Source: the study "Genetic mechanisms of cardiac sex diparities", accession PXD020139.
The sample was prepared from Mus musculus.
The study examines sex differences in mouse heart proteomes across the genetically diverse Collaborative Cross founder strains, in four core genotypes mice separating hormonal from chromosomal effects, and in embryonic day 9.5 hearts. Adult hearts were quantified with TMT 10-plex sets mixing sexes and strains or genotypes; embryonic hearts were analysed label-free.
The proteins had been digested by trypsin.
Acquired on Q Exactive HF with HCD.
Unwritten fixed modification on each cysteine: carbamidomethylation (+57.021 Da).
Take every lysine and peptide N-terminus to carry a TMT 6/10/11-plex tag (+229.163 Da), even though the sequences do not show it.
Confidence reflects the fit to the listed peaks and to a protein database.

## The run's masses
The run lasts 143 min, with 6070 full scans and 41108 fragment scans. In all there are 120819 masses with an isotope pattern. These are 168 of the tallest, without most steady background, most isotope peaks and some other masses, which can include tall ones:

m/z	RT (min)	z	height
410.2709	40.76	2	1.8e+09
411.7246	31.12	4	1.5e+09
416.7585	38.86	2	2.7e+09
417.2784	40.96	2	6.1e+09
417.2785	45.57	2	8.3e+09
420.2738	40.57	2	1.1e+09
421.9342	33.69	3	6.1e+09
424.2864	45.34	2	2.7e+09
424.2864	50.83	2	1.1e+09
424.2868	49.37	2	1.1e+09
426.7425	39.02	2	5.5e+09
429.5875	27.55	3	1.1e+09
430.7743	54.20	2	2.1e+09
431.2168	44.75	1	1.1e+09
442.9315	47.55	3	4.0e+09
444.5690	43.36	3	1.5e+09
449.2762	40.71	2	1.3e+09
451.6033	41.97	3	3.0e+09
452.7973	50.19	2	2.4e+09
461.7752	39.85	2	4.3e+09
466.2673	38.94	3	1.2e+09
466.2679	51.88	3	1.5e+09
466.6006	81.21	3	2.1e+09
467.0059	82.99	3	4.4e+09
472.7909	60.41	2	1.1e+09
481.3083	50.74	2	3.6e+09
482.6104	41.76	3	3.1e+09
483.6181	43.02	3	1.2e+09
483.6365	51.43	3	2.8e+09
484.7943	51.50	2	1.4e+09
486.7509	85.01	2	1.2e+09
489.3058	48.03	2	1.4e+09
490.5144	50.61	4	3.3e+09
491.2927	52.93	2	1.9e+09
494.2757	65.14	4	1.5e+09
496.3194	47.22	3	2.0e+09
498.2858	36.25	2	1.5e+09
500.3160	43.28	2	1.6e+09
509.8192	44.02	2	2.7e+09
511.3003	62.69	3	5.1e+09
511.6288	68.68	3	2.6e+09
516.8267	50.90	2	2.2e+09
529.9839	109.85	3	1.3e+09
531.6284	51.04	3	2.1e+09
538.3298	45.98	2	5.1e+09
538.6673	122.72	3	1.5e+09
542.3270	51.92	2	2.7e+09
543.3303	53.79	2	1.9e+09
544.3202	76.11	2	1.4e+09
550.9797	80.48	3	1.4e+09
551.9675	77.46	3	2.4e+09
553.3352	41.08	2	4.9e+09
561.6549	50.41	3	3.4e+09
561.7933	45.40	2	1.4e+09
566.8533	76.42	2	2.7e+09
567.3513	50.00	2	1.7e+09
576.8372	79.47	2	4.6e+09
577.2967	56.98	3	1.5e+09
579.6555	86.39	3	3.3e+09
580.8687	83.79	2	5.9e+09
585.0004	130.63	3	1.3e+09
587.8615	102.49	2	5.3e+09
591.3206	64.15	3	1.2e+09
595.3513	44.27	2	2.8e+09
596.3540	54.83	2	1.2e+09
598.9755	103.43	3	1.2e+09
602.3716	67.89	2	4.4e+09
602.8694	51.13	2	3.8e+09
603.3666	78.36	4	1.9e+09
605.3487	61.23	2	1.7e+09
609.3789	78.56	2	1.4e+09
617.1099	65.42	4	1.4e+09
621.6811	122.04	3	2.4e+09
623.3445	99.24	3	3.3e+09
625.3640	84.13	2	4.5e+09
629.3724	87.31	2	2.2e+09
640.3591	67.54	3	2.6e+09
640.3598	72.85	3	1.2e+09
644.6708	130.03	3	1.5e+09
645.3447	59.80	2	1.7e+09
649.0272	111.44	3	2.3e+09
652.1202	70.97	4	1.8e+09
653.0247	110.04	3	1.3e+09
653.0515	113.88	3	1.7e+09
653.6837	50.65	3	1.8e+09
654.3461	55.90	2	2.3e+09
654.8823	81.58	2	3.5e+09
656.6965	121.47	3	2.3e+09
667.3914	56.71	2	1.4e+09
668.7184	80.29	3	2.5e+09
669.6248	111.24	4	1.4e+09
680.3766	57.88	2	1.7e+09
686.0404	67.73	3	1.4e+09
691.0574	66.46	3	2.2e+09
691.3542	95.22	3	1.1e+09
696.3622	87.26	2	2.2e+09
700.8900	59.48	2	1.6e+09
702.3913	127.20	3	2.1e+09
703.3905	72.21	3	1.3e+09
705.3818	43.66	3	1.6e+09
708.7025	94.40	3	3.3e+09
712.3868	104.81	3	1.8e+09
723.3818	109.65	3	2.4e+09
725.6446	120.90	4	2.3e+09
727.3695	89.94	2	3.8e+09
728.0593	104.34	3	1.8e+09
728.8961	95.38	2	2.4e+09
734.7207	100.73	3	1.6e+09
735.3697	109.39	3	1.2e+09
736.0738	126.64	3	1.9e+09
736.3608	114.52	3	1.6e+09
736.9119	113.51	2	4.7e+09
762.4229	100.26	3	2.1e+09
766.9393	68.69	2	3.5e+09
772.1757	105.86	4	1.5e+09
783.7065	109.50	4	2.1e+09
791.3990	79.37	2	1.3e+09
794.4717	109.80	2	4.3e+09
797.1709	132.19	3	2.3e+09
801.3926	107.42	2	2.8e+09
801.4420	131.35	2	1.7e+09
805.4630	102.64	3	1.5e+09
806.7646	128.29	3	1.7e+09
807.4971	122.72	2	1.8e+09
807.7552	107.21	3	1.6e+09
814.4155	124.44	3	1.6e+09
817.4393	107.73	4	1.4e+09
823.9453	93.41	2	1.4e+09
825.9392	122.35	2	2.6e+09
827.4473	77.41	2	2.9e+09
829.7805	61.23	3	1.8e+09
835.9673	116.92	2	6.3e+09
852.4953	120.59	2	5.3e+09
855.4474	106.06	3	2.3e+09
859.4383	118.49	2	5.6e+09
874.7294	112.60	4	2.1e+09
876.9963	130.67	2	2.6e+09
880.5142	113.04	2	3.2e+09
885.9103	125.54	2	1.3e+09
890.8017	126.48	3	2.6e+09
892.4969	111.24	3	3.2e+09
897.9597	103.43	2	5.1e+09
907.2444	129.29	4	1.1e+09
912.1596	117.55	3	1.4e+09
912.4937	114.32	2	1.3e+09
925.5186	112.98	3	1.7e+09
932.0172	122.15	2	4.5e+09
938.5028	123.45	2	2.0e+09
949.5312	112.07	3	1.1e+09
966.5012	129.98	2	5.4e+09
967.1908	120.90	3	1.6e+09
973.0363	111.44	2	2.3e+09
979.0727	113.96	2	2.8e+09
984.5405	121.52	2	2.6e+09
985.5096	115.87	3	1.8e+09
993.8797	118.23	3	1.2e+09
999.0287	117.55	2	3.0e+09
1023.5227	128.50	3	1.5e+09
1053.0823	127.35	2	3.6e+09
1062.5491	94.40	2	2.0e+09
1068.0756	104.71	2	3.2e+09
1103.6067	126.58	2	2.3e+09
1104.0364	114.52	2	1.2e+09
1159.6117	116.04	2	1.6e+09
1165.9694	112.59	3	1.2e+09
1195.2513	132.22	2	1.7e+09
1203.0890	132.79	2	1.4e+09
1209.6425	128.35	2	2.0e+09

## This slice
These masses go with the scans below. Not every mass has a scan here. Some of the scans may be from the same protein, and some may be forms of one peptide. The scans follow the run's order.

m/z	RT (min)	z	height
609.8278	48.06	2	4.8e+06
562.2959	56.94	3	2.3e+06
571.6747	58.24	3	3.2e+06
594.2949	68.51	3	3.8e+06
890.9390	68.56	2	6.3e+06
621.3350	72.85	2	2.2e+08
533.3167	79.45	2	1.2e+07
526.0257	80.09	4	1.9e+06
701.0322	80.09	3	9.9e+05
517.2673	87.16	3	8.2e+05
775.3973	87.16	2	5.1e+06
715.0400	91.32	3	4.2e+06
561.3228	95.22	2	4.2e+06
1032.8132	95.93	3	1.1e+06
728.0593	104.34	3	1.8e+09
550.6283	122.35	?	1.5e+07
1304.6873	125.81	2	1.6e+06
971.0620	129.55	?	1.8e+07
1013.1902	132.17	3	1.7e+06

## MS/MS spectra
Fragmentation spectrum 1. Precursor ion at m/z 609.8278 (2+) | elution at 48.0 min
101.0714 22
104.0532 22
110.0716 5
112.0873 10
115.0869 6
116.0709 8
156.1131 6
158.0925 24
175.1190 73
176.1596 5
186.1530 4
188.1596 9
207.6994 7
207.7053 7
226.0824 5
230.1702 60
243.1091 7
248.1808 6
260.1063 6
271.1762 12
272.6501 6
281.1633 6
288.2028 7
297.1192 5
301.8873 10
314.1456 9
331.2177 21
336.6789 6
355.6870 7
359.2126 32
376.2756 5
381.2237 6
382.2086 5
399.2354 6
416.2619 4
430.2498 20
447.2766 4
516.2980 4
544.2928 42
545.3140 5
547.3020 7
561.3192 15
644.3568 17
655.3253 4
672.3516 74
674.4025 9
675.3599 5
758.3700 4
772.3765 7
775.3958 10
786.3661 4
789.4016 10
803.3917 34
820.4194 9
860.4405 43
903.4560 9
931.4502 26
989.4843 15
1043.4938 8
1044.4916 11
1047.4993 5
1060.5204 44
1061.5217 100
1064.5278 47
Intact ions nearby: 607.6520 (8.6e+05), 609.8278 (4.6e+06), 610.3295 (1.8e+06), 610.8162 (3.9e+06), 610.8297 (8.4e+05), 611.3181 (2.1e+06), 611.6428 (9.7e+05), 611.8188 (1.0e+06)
Fragment assignments: 101.0714 immonium Q; 104.0532 immonium M; 112.0873 immonium R-NH3; 158.0925 y1-NH3+; 175.1190 y1+; 230.1702 cleaved tag; 243.1091 internal NQ; 260.1063 internal QM; 271.1762 y2-NH3+; 288.2028 y2+; 314.1456 internal ANQ; 331.2177 a1+; 359.2126 b1+; 399.2354 y3-NH3+; 416.2619 y3+; 430.2498 b2+; 516.2980 a3+; 544.2928 b3+; 547.3020 y4+; 644.3568 a4+; 655.3253 b4-NH3+; 672.3516 b4+; 675.3599 y5+; 772.3765 y6-NH3+; 775.3958 a5+; 786.3661 b5-NH3+; 789.4016 y6+; 803.3917 b5+; 860.4405 y7+; 903.4560 a6+; 931.4502 b6+
Match: EANQMQLR
Confidence: 99%
Protein: a variant or close relative of Collagen alpha-6(VI) chain (Col6a6, Q8C6K9)

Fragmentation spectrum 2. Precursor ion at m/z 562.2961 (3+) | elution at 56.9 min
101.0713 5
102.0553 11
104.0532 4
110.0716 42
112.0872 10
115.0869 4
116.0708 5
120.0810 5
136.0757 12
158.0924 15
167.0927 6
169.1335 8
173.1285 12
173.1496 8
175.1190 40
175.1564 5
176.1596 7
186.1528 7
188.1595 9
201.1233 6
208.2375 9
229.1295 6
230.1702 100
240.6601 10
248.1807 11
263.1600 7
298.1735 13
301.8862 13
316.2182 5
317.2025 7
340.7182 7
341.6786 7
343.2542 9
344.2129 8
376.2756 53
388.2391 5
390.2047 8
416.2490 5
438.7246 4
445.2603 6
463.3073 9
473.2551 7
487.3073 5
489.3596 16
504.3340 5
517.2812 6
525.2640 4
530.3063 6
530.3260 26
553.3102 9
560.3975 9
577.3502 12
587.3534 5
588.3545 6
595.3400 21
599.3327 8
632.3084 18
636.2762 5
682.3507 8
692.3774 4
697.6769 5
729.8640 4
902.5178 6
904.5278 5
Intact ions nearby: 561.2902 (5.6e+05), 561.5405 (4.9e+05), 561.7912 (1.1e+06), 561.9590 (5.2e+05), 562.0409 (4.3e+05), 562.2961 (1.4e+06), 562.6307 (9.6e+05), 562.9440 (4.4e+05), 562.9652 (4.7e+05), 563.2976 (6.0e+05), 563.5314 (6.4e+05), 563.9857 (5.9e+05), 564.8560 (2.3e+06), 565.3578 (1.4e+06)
Fragment assignments: no ion series assigned
Match: no confident match

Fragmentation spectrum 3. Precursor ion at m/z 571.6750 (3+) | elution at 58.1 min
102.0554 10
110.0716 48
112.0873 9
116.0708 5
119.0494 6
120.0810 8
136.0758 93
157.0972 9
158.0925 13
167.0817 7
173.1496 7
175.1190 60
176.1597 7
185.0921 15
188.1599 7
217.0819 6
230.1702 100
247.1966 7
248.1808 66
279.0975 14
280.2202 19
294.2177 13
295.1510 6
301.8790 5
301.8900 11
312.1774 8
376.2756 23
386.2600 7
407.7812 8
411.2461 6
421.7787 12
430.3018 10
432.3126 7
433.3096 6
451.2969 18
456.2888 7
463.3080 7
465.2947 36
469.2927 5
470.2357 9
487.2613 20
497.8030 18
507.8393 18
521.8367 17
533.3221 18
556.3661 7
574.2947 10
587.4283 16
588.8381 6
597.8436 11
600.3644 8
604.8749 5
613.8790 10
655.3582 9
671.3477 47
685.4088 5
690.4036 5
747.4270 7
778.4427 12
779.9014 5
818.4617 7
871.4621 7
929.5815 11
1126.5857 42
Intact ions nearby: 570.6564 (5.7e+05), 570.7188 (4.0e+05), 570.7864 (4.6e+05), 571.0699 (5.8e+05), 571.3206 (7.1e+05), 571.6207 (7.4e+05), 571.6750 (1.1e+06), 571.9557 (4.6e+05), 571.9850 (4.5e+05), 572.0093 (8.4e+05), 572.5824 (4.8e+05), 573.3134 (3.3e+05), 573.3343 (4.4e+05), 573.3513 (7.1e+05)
Fragment assignments: 112.0873 immonium R-NH3; 158.0925 y1-NH3+; 175.1190 y1+; 230.1702 cleaved tag; 294.2177 b1++; 386.2600 b3++; 421.7787 b4++; 456.2888 b5-H2O++; 465.2947 b5++; 470.2357 y5-NH3+; 487.2613 y5+; 521.8367 b6++; 574.2947 y6+; 587.4283 b1+; 604.8749 b8-H2O++; 613.8790 b8++; 671.3477 y7+; 871.4621 y9+; 929.5815 b5+; 1126.5857 y12+
Match: KPSASLPSPSGAR
Confidence: 99%
Protein: Eml1 protein (Eml1, B9EKL9)

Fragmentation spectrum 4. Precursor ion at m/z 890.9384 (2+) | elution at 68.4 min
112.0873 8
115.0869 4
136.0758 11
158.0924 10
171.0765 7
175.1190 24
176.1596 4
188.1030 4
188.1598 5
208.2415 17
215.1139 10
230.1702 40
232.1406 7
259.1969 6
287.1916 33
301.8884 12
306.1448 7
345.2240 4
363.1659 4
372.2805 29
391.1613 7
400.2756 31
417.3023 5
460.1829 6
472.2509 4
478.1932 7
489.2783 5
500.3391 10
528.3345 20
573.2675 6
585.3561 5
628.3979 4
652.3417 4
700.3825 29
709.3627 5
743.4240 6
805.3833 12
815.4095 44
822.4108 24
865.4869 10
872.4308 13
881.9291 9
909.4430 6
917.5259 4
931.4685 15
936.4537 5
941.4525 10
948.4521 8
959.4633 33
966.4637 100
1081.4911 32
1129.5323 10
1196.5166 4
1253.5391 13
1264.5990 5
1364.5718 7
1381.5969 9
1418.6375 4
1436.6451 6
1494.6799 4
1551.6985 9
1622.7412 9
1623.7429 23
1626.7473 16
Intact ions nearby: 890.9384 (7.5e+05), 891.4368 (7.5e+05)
Fragment assignments: 112.0873 immonium R-NH3; 136.0758 immonium Y; 158.0924 y1-NH3+; 171.0765 internal P[+15.9949]G; 175.1190 y1+; 215.1139 y2-NH3+; 230.1702 cleaved tag; 232.1406 y2+; 259.1969 a1+; 287.1916 b1+; 345.2240 y3+; 372.2805 a2+; 391.1613 internal P[+15.9949]GYG; 400.2756 b2+; 472.2509 y5-NH3+; 478.1932 internal P[+15.9949]GYGS; 489.2783 y5+; 500.3391 a3+; 528.3345 b3+; 585.3561 b4+; 652.3417 y6+; 700.3825 b5+; 709.3627 y7+; 805.3833 y8-NH3+; 815.4095 b6+; 822.4108 y8+; 872.4308 b7+; 881.9291 p-H2O++; 909.4430 y9+; 931.4685 a8+; 941.4525 b8-H2O+; 948.4521 y10-H2O+; 959.4633 b8+; 966.4637 y10+; 1081.4911 y11+; 1129.5323 b10+; 1196.5166 y12+; 1253.5391 y13+; 1364.5718 y14-NH3+; 1381.5969 y14+; 1418.6375 b13-H2O+; 1436.6451 b13+; 1494.6799 y15+
Match: GLQGDDGSP[+15.9949]GYGSIGR
Confidence: 90%
Protein: Collagen alpha-6(VI) chain (Col6a6, Q8C6K9)

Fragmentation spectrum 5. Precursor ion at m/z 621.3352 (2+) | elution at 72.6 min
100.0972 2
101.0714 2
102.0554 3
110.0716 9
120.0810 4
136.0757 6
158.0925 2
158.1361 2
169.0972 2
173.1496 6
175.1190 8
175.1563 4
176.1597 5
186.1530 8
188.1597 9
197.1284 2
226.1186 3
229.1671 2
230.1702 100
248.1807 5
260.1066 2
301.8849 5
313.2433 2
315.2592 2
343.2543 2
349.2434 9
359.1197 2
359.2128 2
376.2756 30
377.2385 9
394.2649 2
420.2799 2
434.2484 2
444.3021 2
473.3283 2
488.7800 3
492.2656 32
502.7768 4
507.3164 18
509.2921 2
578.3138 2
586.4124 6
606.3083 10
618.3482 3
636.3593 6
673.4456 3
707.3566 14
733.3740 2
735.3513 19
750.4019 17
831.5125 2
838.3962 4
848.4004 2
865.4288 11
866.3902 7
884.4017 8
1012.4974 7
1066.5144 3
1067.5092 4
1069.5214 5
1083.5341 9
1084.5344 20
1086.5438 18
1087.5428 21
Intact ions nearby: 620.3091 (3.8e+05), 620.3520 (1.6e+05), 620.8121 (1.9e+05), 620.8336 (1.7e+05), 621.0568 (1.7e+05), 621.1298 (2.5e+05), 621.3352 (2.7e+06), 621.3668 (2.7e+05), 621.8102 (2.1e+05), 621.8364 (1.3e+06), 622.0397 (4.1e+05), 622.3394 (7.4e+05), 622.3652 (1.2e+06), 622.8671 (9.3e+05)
Fragment assignments: no ion series assigned
Match: unassigned

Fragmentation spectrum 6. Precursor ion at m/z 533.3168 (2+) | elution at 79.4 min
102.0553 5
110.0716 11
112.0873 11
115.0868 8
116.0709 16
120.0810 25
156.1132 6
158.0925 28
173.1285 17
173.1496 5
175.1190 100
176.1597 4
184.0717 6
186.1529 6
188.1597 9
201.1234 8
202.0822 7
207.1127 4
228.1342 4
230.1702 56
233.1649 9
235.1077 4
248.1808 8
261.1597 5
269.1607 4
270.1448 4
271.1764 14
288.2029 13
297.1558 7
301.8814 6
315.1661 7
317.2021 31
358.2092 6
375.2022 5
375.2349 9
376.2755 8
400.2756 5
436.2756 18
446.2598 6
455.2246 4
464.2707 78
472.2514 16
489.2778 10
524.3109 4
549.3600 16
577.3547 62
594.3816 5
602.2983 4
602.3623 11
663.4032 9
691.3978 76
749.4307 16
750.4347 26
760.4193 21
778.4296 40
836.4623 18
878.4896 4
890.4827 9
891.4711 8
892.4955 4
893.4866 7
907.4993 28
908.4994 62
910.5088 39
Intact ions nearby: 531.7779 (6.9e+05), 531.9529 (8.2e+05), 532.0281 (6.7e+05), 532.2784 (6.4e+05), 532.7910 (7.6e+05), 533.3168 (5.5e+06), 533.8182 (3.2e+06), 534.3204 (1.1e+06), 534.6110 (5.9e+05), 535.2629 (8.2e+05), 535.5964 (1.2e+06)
Fragment assignments: 112.0873 immonium R-NH3; 120.0810 immonium F; 158.0925 y1-NH3+; 173.1285 internal SI-CO; 175.1190 y1+; 184.0717 internal NS-H2O; 201.1234 internal SI; 202.0822 internal NS; 228.1342 internal IN; 230.1702 cleaved tag; 233.1649 internal FI-CO; 261.1597 internal FI; 271.1764 y2-NH3+; 288.2029 y2+; 297.1558 internal INS-H2O; 315.1661 internal INS; 317.2021 b1+; 358.2092 y3-NH3+; 375.2022 internal FIN; 375.2349 y3+; 436.2756 a2+; 446.2598 b2-H2O+; 464.2707 b2+; 472.2514 y4-NH3+; 489.2778 y4+; 524.3109 p-H2O++; 549.3600 a3+; 577.3547 b3+; 602.3623 y5+; 663.4032 a4+; 691.3978 b4+; 749.4307 y6+; 750.4347 a5+; 760.4193 b5-H2O+; 778.4296 b5+
Match: SFINSIR
Confidence: 99%
Protein: Collagen alpha-6(VI) chain (Col6a6, Q8C6K9)

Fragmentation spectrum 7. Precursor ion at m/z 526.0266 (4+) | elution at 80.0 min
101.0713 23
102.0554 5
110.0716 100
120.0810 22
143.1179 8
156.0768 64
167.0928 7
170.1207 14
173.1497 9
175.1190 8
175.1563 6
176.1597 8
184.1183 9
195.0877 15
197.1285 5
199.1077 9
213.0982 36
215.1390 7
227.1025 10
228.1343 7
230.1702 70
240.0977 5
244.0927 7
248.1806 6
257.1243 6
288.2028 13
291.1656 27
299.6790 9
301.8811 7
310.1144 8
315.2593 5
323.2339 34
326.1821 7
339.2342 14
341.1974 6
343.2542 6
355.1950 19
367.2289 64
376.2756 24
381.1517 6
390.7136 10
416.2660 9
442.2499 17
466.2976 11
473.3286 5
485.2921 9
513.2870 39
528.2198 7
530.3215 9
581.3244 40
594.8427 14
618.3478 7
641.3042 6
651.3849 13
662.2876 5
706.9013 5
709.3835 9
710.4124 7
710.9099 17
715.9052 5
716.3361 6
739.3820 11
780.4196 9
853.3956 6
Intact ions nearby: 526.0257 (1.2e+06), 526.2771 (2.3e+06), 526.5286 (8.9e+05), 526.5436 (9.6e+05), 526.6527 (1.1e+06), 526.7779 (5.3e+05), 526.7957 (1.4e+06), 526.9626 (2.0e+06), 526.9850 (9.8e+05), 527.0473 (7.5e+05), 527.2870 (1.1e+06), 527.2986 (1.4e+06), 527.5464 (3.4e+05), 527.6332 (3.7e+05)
Fragment assignments: 101.0713 immonium Q; 110.0716 immonium H; 120.0810 immonium F; 156.0768 y1+; 184.1183 b1++; 195.0877 y2-H2O+; 213.0982 y2+; 228.1343 internal VQ; 230.1702 cleaved tag; 244.0927 internal DQ; 257.1243 internal QQ; 291.1656 b3++; 310.1144 internal HGD; 326.1821 y3+; 339.2342 a1+; 355.1950 b4++; 367.2289 b1+; 381.1517 internal HGDA; 390.7136 b5++; 466.2976 b2+; 581.3244 b3+; 641.3042 y6-H2O+; 709.3835 b4+; 716.3361 y7+; 780.4196 b5+; 853.3956 y8+
Match: HVDQAVQQLHGDAFLGH
Confidence: 99%
Protein: Collagen alpha-6(VI) chain (Col6a6, Q8C6K9)

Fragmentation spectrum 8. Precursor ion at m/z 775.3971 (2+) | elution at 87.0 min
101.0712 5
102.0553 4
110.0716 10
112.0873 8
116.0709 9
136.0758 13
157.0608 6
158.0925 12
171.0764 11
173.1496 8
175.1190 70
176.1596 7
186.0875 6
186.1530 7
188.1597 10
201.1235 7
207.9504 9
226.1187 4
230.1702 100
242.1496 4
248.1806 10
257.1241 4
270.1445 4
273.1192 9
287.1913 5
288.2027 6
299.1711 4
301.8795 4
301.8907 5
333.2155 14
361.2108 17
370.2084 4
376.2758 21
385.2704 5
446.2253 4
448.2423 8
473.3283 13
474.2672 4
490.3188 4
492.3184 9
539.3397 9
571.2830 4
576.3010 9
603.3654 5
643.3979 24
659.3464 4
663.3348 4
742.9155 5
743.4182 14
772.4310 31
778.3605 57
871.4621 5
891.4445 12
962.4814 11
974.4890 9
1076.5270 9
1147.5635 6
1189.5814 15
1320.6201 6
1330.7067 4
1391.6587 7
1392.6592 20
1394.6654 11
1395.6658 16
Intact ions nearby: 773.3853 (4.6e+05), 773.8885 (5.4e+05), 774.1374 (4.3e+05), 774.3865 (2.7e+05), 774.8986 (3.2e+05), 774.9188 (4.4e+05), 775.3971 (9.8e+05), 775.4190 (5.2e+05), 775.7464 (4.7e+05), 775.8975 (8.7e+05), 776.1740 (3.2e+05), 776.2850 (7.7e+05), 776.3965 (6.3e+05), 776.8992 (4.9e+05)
Fragment assignments: 101.0712 immonium Q; 112.0873 immonium R-NH3; 158.0925 y1-NH3+; 175.1190 y1+; 230.1702 cleaved tag; 257.1241 internal ANA; 273.1192 y2-NH3+; 299.1711 internal IAN; 333.2155 a1+; 361.2108 b1+; 370.2084 internal IANA; 448.2423 b2+; 474.2672 y4+; 571.2830 y5-NH3+; 576.3010 b3+; 659.3464 y6+; 663.3348 b4+; 772.4310 y7+; 778.3605 b5+; 891.4445 b6+; 962.4814 b7+; 974.4890 y9+; 1076.5270 b8+; 1147.5635 b9+; 1189.5814 y11+
Match: MSQSDIANAIDR
Confidence: 99%
Protein: Collagen alpha-6(VI) chain (Col6a6, Q8C6K9)

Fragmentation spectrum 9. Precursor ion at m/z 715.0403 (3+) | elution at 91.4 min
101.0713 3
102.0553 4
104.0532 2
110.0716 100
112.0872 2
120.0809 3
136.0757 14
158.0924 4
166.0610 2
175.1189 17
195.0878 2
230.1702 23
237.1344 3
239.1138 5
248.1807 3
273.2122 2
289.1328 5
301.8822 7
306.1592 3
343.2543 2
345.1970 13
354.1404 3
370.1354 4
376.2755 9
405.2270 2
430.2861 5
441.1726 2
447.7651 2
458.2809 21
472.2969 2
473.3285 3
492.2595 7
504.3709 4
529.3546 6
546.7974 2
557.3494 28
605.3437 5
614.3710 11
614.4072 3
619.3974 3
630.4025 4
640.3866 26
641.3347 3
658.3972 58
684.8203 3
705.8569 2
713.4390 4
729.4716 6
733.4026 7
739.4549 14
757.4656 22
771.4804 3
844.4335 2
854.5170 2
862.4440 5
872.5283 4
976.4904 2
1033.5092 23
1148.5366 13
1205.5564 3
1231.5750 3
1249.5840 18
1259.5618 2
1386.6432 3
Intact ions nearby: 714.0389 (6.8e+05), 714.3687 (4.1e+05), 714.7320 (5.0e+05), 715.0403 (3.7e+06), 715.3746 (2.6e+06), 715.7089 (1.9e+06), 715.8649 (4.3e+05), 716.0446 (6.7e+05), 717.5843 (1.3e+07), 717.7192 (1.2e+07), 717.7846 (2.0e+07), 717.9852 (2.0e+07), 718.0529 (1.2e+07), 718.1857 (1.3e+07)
Fragment assignments: 101.0713 immonium Q; 102.0553 immonium E; 104.0532 immonium M; 110.0716 immonium H; 112.0872 immonium R-NH3; 158.0924 y1-NH3+; 175.1189 y1+; 230.1702 cleaved tag; 237.1344 internal VH; 239.1138 internal HT; 289.1328 y2-NH3+; 306.1592 y2+; 345.1970 b1+; 354.1404 internal HTD; 405.2270 y3+; 430.2861 a2+; 447.7651 b6++; 458.2809 b2+; 492.2595 y4+; 529.3546 a3+; 546.7974 b8-H2O++; 557.3494 b3+; 605.3437 y5+; 630.4025 a4+; 640.3866 b4-H2O+; 641.3347 b10++; 658.3972 b4+; 684.8203 y12-H2O++; 705.8569 b11++; 729.4716 a5+; 733.4026 y6+; 739.4549 b5-H2O+; 757.4656 b5+; 844.4335 y7-H2O+; 862.4440 y7+; 976.4904 y8+; 1033.5092 y9+; 1148.5366 y10+; 1231.5750 y11-H2O+; 1249.5840 y11+; 1386.6432 y12+
Match: DLVTVHTDGNEQLSVMR
Confidence: 99%
Protein: Eml1 protein (Eml1, B9EKL9)

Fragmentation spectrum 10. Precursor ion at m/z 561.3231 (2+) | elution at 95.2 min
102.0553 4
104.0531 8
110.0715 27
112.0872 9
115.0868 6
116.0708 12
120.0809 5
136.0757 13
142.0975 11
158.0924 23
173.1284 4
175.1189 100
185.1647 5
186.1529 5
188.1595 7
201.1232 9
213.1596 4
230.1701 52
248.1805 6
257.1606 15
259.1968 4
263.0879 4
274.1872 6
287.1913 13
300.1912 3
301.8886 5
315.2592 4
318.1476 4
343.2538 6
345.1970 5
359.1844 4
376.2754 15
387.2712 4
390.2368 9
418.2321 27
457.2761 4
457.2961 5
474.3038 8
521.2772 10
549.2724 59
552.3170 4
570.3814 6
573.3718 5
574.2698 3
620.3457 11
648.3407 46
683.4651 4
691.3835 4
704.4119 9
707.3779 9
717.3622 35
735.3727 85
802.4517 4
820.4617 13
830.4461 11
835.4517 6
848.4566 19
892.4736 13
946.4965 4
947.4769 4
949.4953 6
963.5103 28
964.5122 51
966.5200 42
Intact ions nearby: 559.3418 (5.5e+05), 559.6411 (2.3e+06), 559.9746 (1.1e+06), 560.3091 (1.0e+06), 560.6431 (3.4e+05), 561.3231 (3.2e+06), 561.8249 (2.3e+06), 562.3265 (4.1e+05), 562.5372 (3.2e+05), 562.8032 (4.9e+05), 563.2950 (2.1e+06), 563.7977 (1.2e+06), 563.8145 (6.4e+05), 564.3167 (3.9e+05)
Fragment assignments: 104.0531 immonium M; 112.0872 immonium R-NH3; 158.0924 y1-NH3+; 173.1284 internal SL-CO; 175.1189 y1+; 185.1647 internal LV-CO; 201.1232 internal SL; 213.1596 internal LV; 230.1701 cleaved tag; 257.1606 y2-NH3+; 259.1968 a1+; 263.0879 internal MM; 274.1872 y2+; 287.1913 b1+; 300.1912 internal VSL; 318.1476 internal MVS; 387.2712 y3+; 390.2368 a2+; 418.2321 b2+; 457.2761 y4-NH3+; 474.3038 y4+; 521.2772 a3+; 549.2724 b3+; 552.3170 p-H2O++; 573.3718 y5+; 620.3457 a4+; 648.3407 b4+; 704.4119 y6+; 707.3779 a5+; 717.3622 b5-H2O+; 735.3727 b5+; 820.4617 a6+; 830.4461 b6-H2O+; 835.4517 y7+; 848.4566 b6+
Match: GMMVSLVR
Confidence: 99%
Protein: Collagen alpha-6(VI) chain (Col6a6, Q8C6K9)

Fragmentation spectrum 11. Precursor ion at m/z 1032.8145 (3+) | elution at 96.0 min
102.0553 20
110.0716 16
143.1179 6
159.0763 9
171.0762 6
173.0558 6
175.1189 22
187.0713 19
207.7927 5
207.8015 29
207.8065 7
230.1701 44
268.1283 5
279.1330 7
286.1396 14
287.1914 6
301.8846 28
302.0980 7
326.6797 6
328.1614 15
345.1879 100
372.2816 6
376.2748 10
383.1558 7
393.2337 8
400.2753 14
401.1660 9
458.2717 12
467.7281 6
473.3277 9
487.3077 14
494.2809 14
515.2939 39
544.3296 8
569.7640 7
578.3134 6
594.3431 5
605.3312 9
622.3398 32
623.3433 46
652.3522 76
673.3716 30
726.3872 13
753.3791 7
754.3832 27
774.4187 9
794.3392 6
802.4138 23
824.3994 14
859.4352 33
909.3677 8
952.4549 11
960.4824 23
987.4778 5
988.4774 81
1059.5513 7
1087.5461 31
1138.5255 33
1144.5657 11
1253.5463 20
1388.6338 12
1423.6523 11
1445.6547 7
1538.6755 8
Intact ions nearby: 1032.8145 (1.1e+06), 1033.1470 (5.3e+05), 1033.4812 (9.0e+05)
Fragment assignments: 102.0553 immonium E; 110.0716 immonium H; 159.0763 internal GE-CO; 171.0762 internal P[+15.9949]G; 173.0558 internal DG; 175.1189 y1+; 187.0713 internal GE; 230.1701 cleaved tag; 268.1283 internal GEV-H2O; 286.1396 internal GEV; 287.1914 b1+; 302.0980 internal GED; 326.6797 y6++; 328.1614 y3-NH3+; 345.1879 y3+; 372.2816 a2+; 400.2753 b2+; 401.1660 internal VGED; 458.2717 y4+; 467.7281 y9-H2O++; 487.3077 b3+; 515.2939 y5+; 544.3296 b4+; 569.7640 y11++; 652.3522 y6+; 673.3716 b5+; 774.4187 a6+; 802.4138 b6+; 824.3994 y8+; 859.4352 b7+; 952.4549 y9+; 960.4824 a8+; 988.4774 b8+; 1059.5513 a9+; 1087.5461 b9+; 1138.5255 y11+; 1144.5657 b10+; 1253.5463 y12+; 1388.6338 b12+; 1423.6523 y14+; 1445.6547 b13+; 1538.6755 y15+
Match: GLSGEEGEVGEDGLDGLDGEQGDHGIP[+15.9949]GR
Confidence: 75%
Protein: Collagen alpha-6(VI) chain (Col6a6, Q8C6K9), if the peptide is right

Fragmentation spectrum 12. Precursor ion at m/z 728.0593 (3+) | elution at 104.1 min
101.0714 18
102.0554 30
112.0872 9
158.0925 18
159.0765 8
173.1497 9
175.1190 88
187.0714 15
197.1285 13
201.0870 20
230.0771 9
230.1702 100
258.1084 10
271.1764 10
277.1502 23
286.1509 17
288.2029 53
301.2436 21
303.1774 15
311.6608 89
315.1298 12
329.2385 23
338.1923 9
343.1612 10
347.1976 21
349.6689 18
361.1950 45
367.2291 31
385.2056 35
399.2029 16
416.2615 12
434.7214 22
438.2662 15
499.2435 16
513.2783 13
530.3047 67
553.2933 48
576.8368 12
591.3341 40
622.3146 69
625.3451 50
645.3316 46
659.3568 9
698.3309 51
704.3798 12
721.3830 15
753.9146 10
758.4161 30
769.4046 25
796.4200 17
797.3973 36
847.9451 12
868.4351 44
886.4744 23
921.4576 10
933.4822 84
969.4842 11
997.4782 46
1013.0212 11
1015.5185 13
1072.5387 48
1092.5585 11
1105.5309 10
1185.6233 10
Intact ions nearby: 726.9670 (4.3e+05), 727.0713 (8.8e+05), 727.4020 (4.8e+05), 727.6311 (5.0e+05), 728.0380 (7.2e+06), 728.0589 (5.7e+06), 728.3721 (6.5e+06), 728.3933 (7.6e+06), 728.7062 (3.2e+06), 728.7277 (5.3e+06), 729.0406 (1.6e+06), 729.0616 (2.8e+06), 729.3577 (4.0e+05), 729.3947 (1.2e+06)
Fragment assignments: no ion series assigned
Match: no peptide assigned

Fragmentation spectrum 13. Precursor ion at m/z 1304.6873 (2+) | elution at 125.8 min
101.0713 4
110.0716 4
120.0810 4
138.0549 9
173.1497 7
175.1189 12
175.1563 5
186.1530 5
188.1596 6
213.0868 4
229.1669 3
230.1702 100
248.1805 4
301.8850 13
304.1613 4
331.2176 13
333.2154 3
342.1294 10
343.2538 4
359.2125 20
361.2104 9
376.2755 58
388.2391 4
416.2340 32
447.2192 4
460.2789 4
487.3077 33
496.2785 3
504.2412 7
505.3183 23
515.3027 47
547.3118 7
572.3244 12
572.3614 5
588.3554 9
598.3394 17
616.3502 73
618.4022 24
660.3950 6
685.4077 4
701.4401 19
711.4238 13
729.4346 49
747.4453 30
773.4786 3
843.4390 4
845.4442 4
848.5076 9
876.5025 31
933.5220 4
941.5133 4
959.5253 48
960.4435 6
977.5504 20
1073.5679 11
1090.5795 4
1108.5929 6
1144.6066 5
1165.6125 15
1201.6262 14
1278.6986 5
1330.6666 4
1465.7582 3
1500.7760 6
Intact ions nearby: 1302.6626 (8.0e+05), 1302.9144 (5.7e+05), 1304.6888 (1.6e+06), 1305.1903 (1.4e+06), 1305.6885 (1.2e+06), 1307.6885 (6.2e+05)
Fragment assignments: 120.0810 immonium F; 213.0868 internal PD; 230.1702 cleaved tag; 331.2176 a1+; 342.1294 internal PDE; 359.2125 b1+; 376.2755 y1+; 388.2391 a2+; 416.2340 b2+; 487.3077 a3+; 505.3183 y2+; 515.3027 b3+; 588.3554 a4+; 598.3394 b4-H2O+; 616.3502 b4+; 618.4022 y3+; 701.4401 a5+; 711.4238 b5-H2O+; 729.4346 b5+; 747.4453 y4+; 845.4442 y5-NH3+; 848.5076 a6+; 876.5025 b6+; 941.5133 y6-H2O+; 959.5253 y6+; 977.5504 b7+; 1073.5679 y7+; 1090.5795 b8-H2O+; 1108.5929 b8+; 1144.6066 y8+; 1165.6125 b9+; 1201.6262 y9+; 1278.6986 b10+; 1330.6666 y10+; 1500.7760 y12+
Match: EGVTIFTMGIEGANPDELEK
Confidence: 99%
Protein: Collagen alpha-6(VI) chain (Col6a6, Q8C6K9)

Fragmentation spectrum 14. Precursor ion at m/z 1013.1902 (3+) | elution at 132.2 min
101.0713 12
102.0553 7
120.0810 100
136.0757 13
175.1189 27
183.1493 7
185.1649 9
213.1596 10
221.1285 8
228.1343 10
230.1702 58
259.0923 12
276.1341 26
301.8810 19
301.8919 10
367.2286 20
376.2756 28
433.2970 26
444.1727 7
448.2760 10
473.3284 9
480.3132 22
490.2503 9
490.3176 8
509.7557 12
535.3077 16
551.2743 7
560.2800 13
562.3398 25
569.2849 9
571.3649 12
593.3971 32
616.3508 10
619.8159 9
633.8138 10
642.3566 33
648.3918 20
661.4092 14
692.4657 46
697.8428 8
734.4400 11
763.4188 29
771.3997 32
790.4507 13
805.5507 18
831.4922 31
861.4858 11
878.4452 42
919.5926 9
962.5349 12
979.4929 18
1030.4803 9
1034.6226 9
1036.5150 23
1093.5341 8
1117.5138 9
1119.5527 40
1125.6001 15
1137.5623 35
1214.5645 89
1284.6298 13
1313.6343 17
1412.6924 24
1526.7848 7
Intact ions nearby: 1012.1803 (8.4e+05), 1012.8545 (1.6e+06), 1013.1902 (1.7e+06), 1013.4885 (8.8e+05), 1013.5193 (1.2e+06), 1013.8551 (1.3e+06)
Fragment assignments: 101.0713 immonium Q; 102.0553 immonium E; 120.0810 immonium F; 175.1189 y1+; 185.1649 internal VI-CO; 213.1596 internal VI; 228.1343 internal QV; 230.1702 cleaved tag; 276.1341 internal FQ; 444.1727 internal PSGSD; 448.2760 b2+; 535.3077 b3+; 642.3566 y6+; 648.3918 b4+; 697.8428 y14-H2O++; 763.4188 b5+; 771.3997 y7+; 878.4452 b6+; 979.4929 b7+; 1030.4803 y10+; 1036.5150 b8+; 1117.5138 y11+; 1119.5527 b9-H2O+; 1137.5623 b9+; 1214.5645 y12+; 1284.6298 b10+; 1313.6343 y13+; 1412.6924 b11+
Match: AFSIDDTGTFQVIVVPSGSDEGPALER via the M+1 peak
Confidence: 99%
Protein: Collagen alpha-6(VI) chain (Col6a6, Q8C6K9)

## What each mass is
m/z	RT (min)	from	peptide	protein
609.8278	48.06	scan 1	EANQMQLR	a variant or close relative of Col6a6
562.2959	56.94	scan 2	no label	-
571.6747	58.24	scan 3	KPSASLPSPSGAR	Eml1
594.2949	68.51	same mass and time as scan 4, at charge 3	GLQGDDGSP[+15.9949]GYGSIGR	Col6a6
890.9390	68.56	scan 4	GLQGDDGSP[+15.9949]GYGSIGR	Col6a6
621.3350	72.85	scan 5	no label	-
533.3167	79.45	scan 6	SFINSIR	Col6a6
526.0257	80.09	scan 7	HVDQAVQQLHGDAFLGH	Col6a6
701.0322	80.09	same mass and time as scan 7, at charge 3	HVDQAVQQLHGDAFLGH	Col6a6
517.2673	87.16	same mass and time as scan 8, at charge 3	MSQSDIANAIDR	Col6a6
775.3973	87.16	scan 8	MSQSDIANAIDR	Col6a6
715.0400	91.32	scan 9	DLVTVHTDGNEQLSVMR	Eml1
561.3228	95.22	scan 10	GMMVSLVR	Col6a6
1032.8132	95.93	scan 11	GLSGEEGEVGEDGLDGLDGEQGDHGIP[+15.9949]GR (uncertain)	Col6a6, if the peptide is right
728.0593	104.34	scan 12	no label	-
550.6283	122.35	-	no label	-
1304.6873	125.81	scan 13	EGVTIFTMGIEGANPDELEK	Col6a6
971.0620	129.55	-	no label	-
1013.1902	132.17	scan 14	AFSIDDTGTFQVIVVPSGSDEGPALER via the M+1 peak	Col6a6

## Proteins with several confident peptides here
- Scans 1, 4, 6, 7, 8, 10, 13 and 14: 8 peptides of Collagen alpha-6(VI) chain (Col6a6, Q8C6K9) or of its close relatives. Scan 11 may belong here too.
- Scans 3 and 9: 2 peptides of Eml1 protein (Eml1, B9EKL9). These scans cover residues 93-105 and 603-619 of its 801 residues.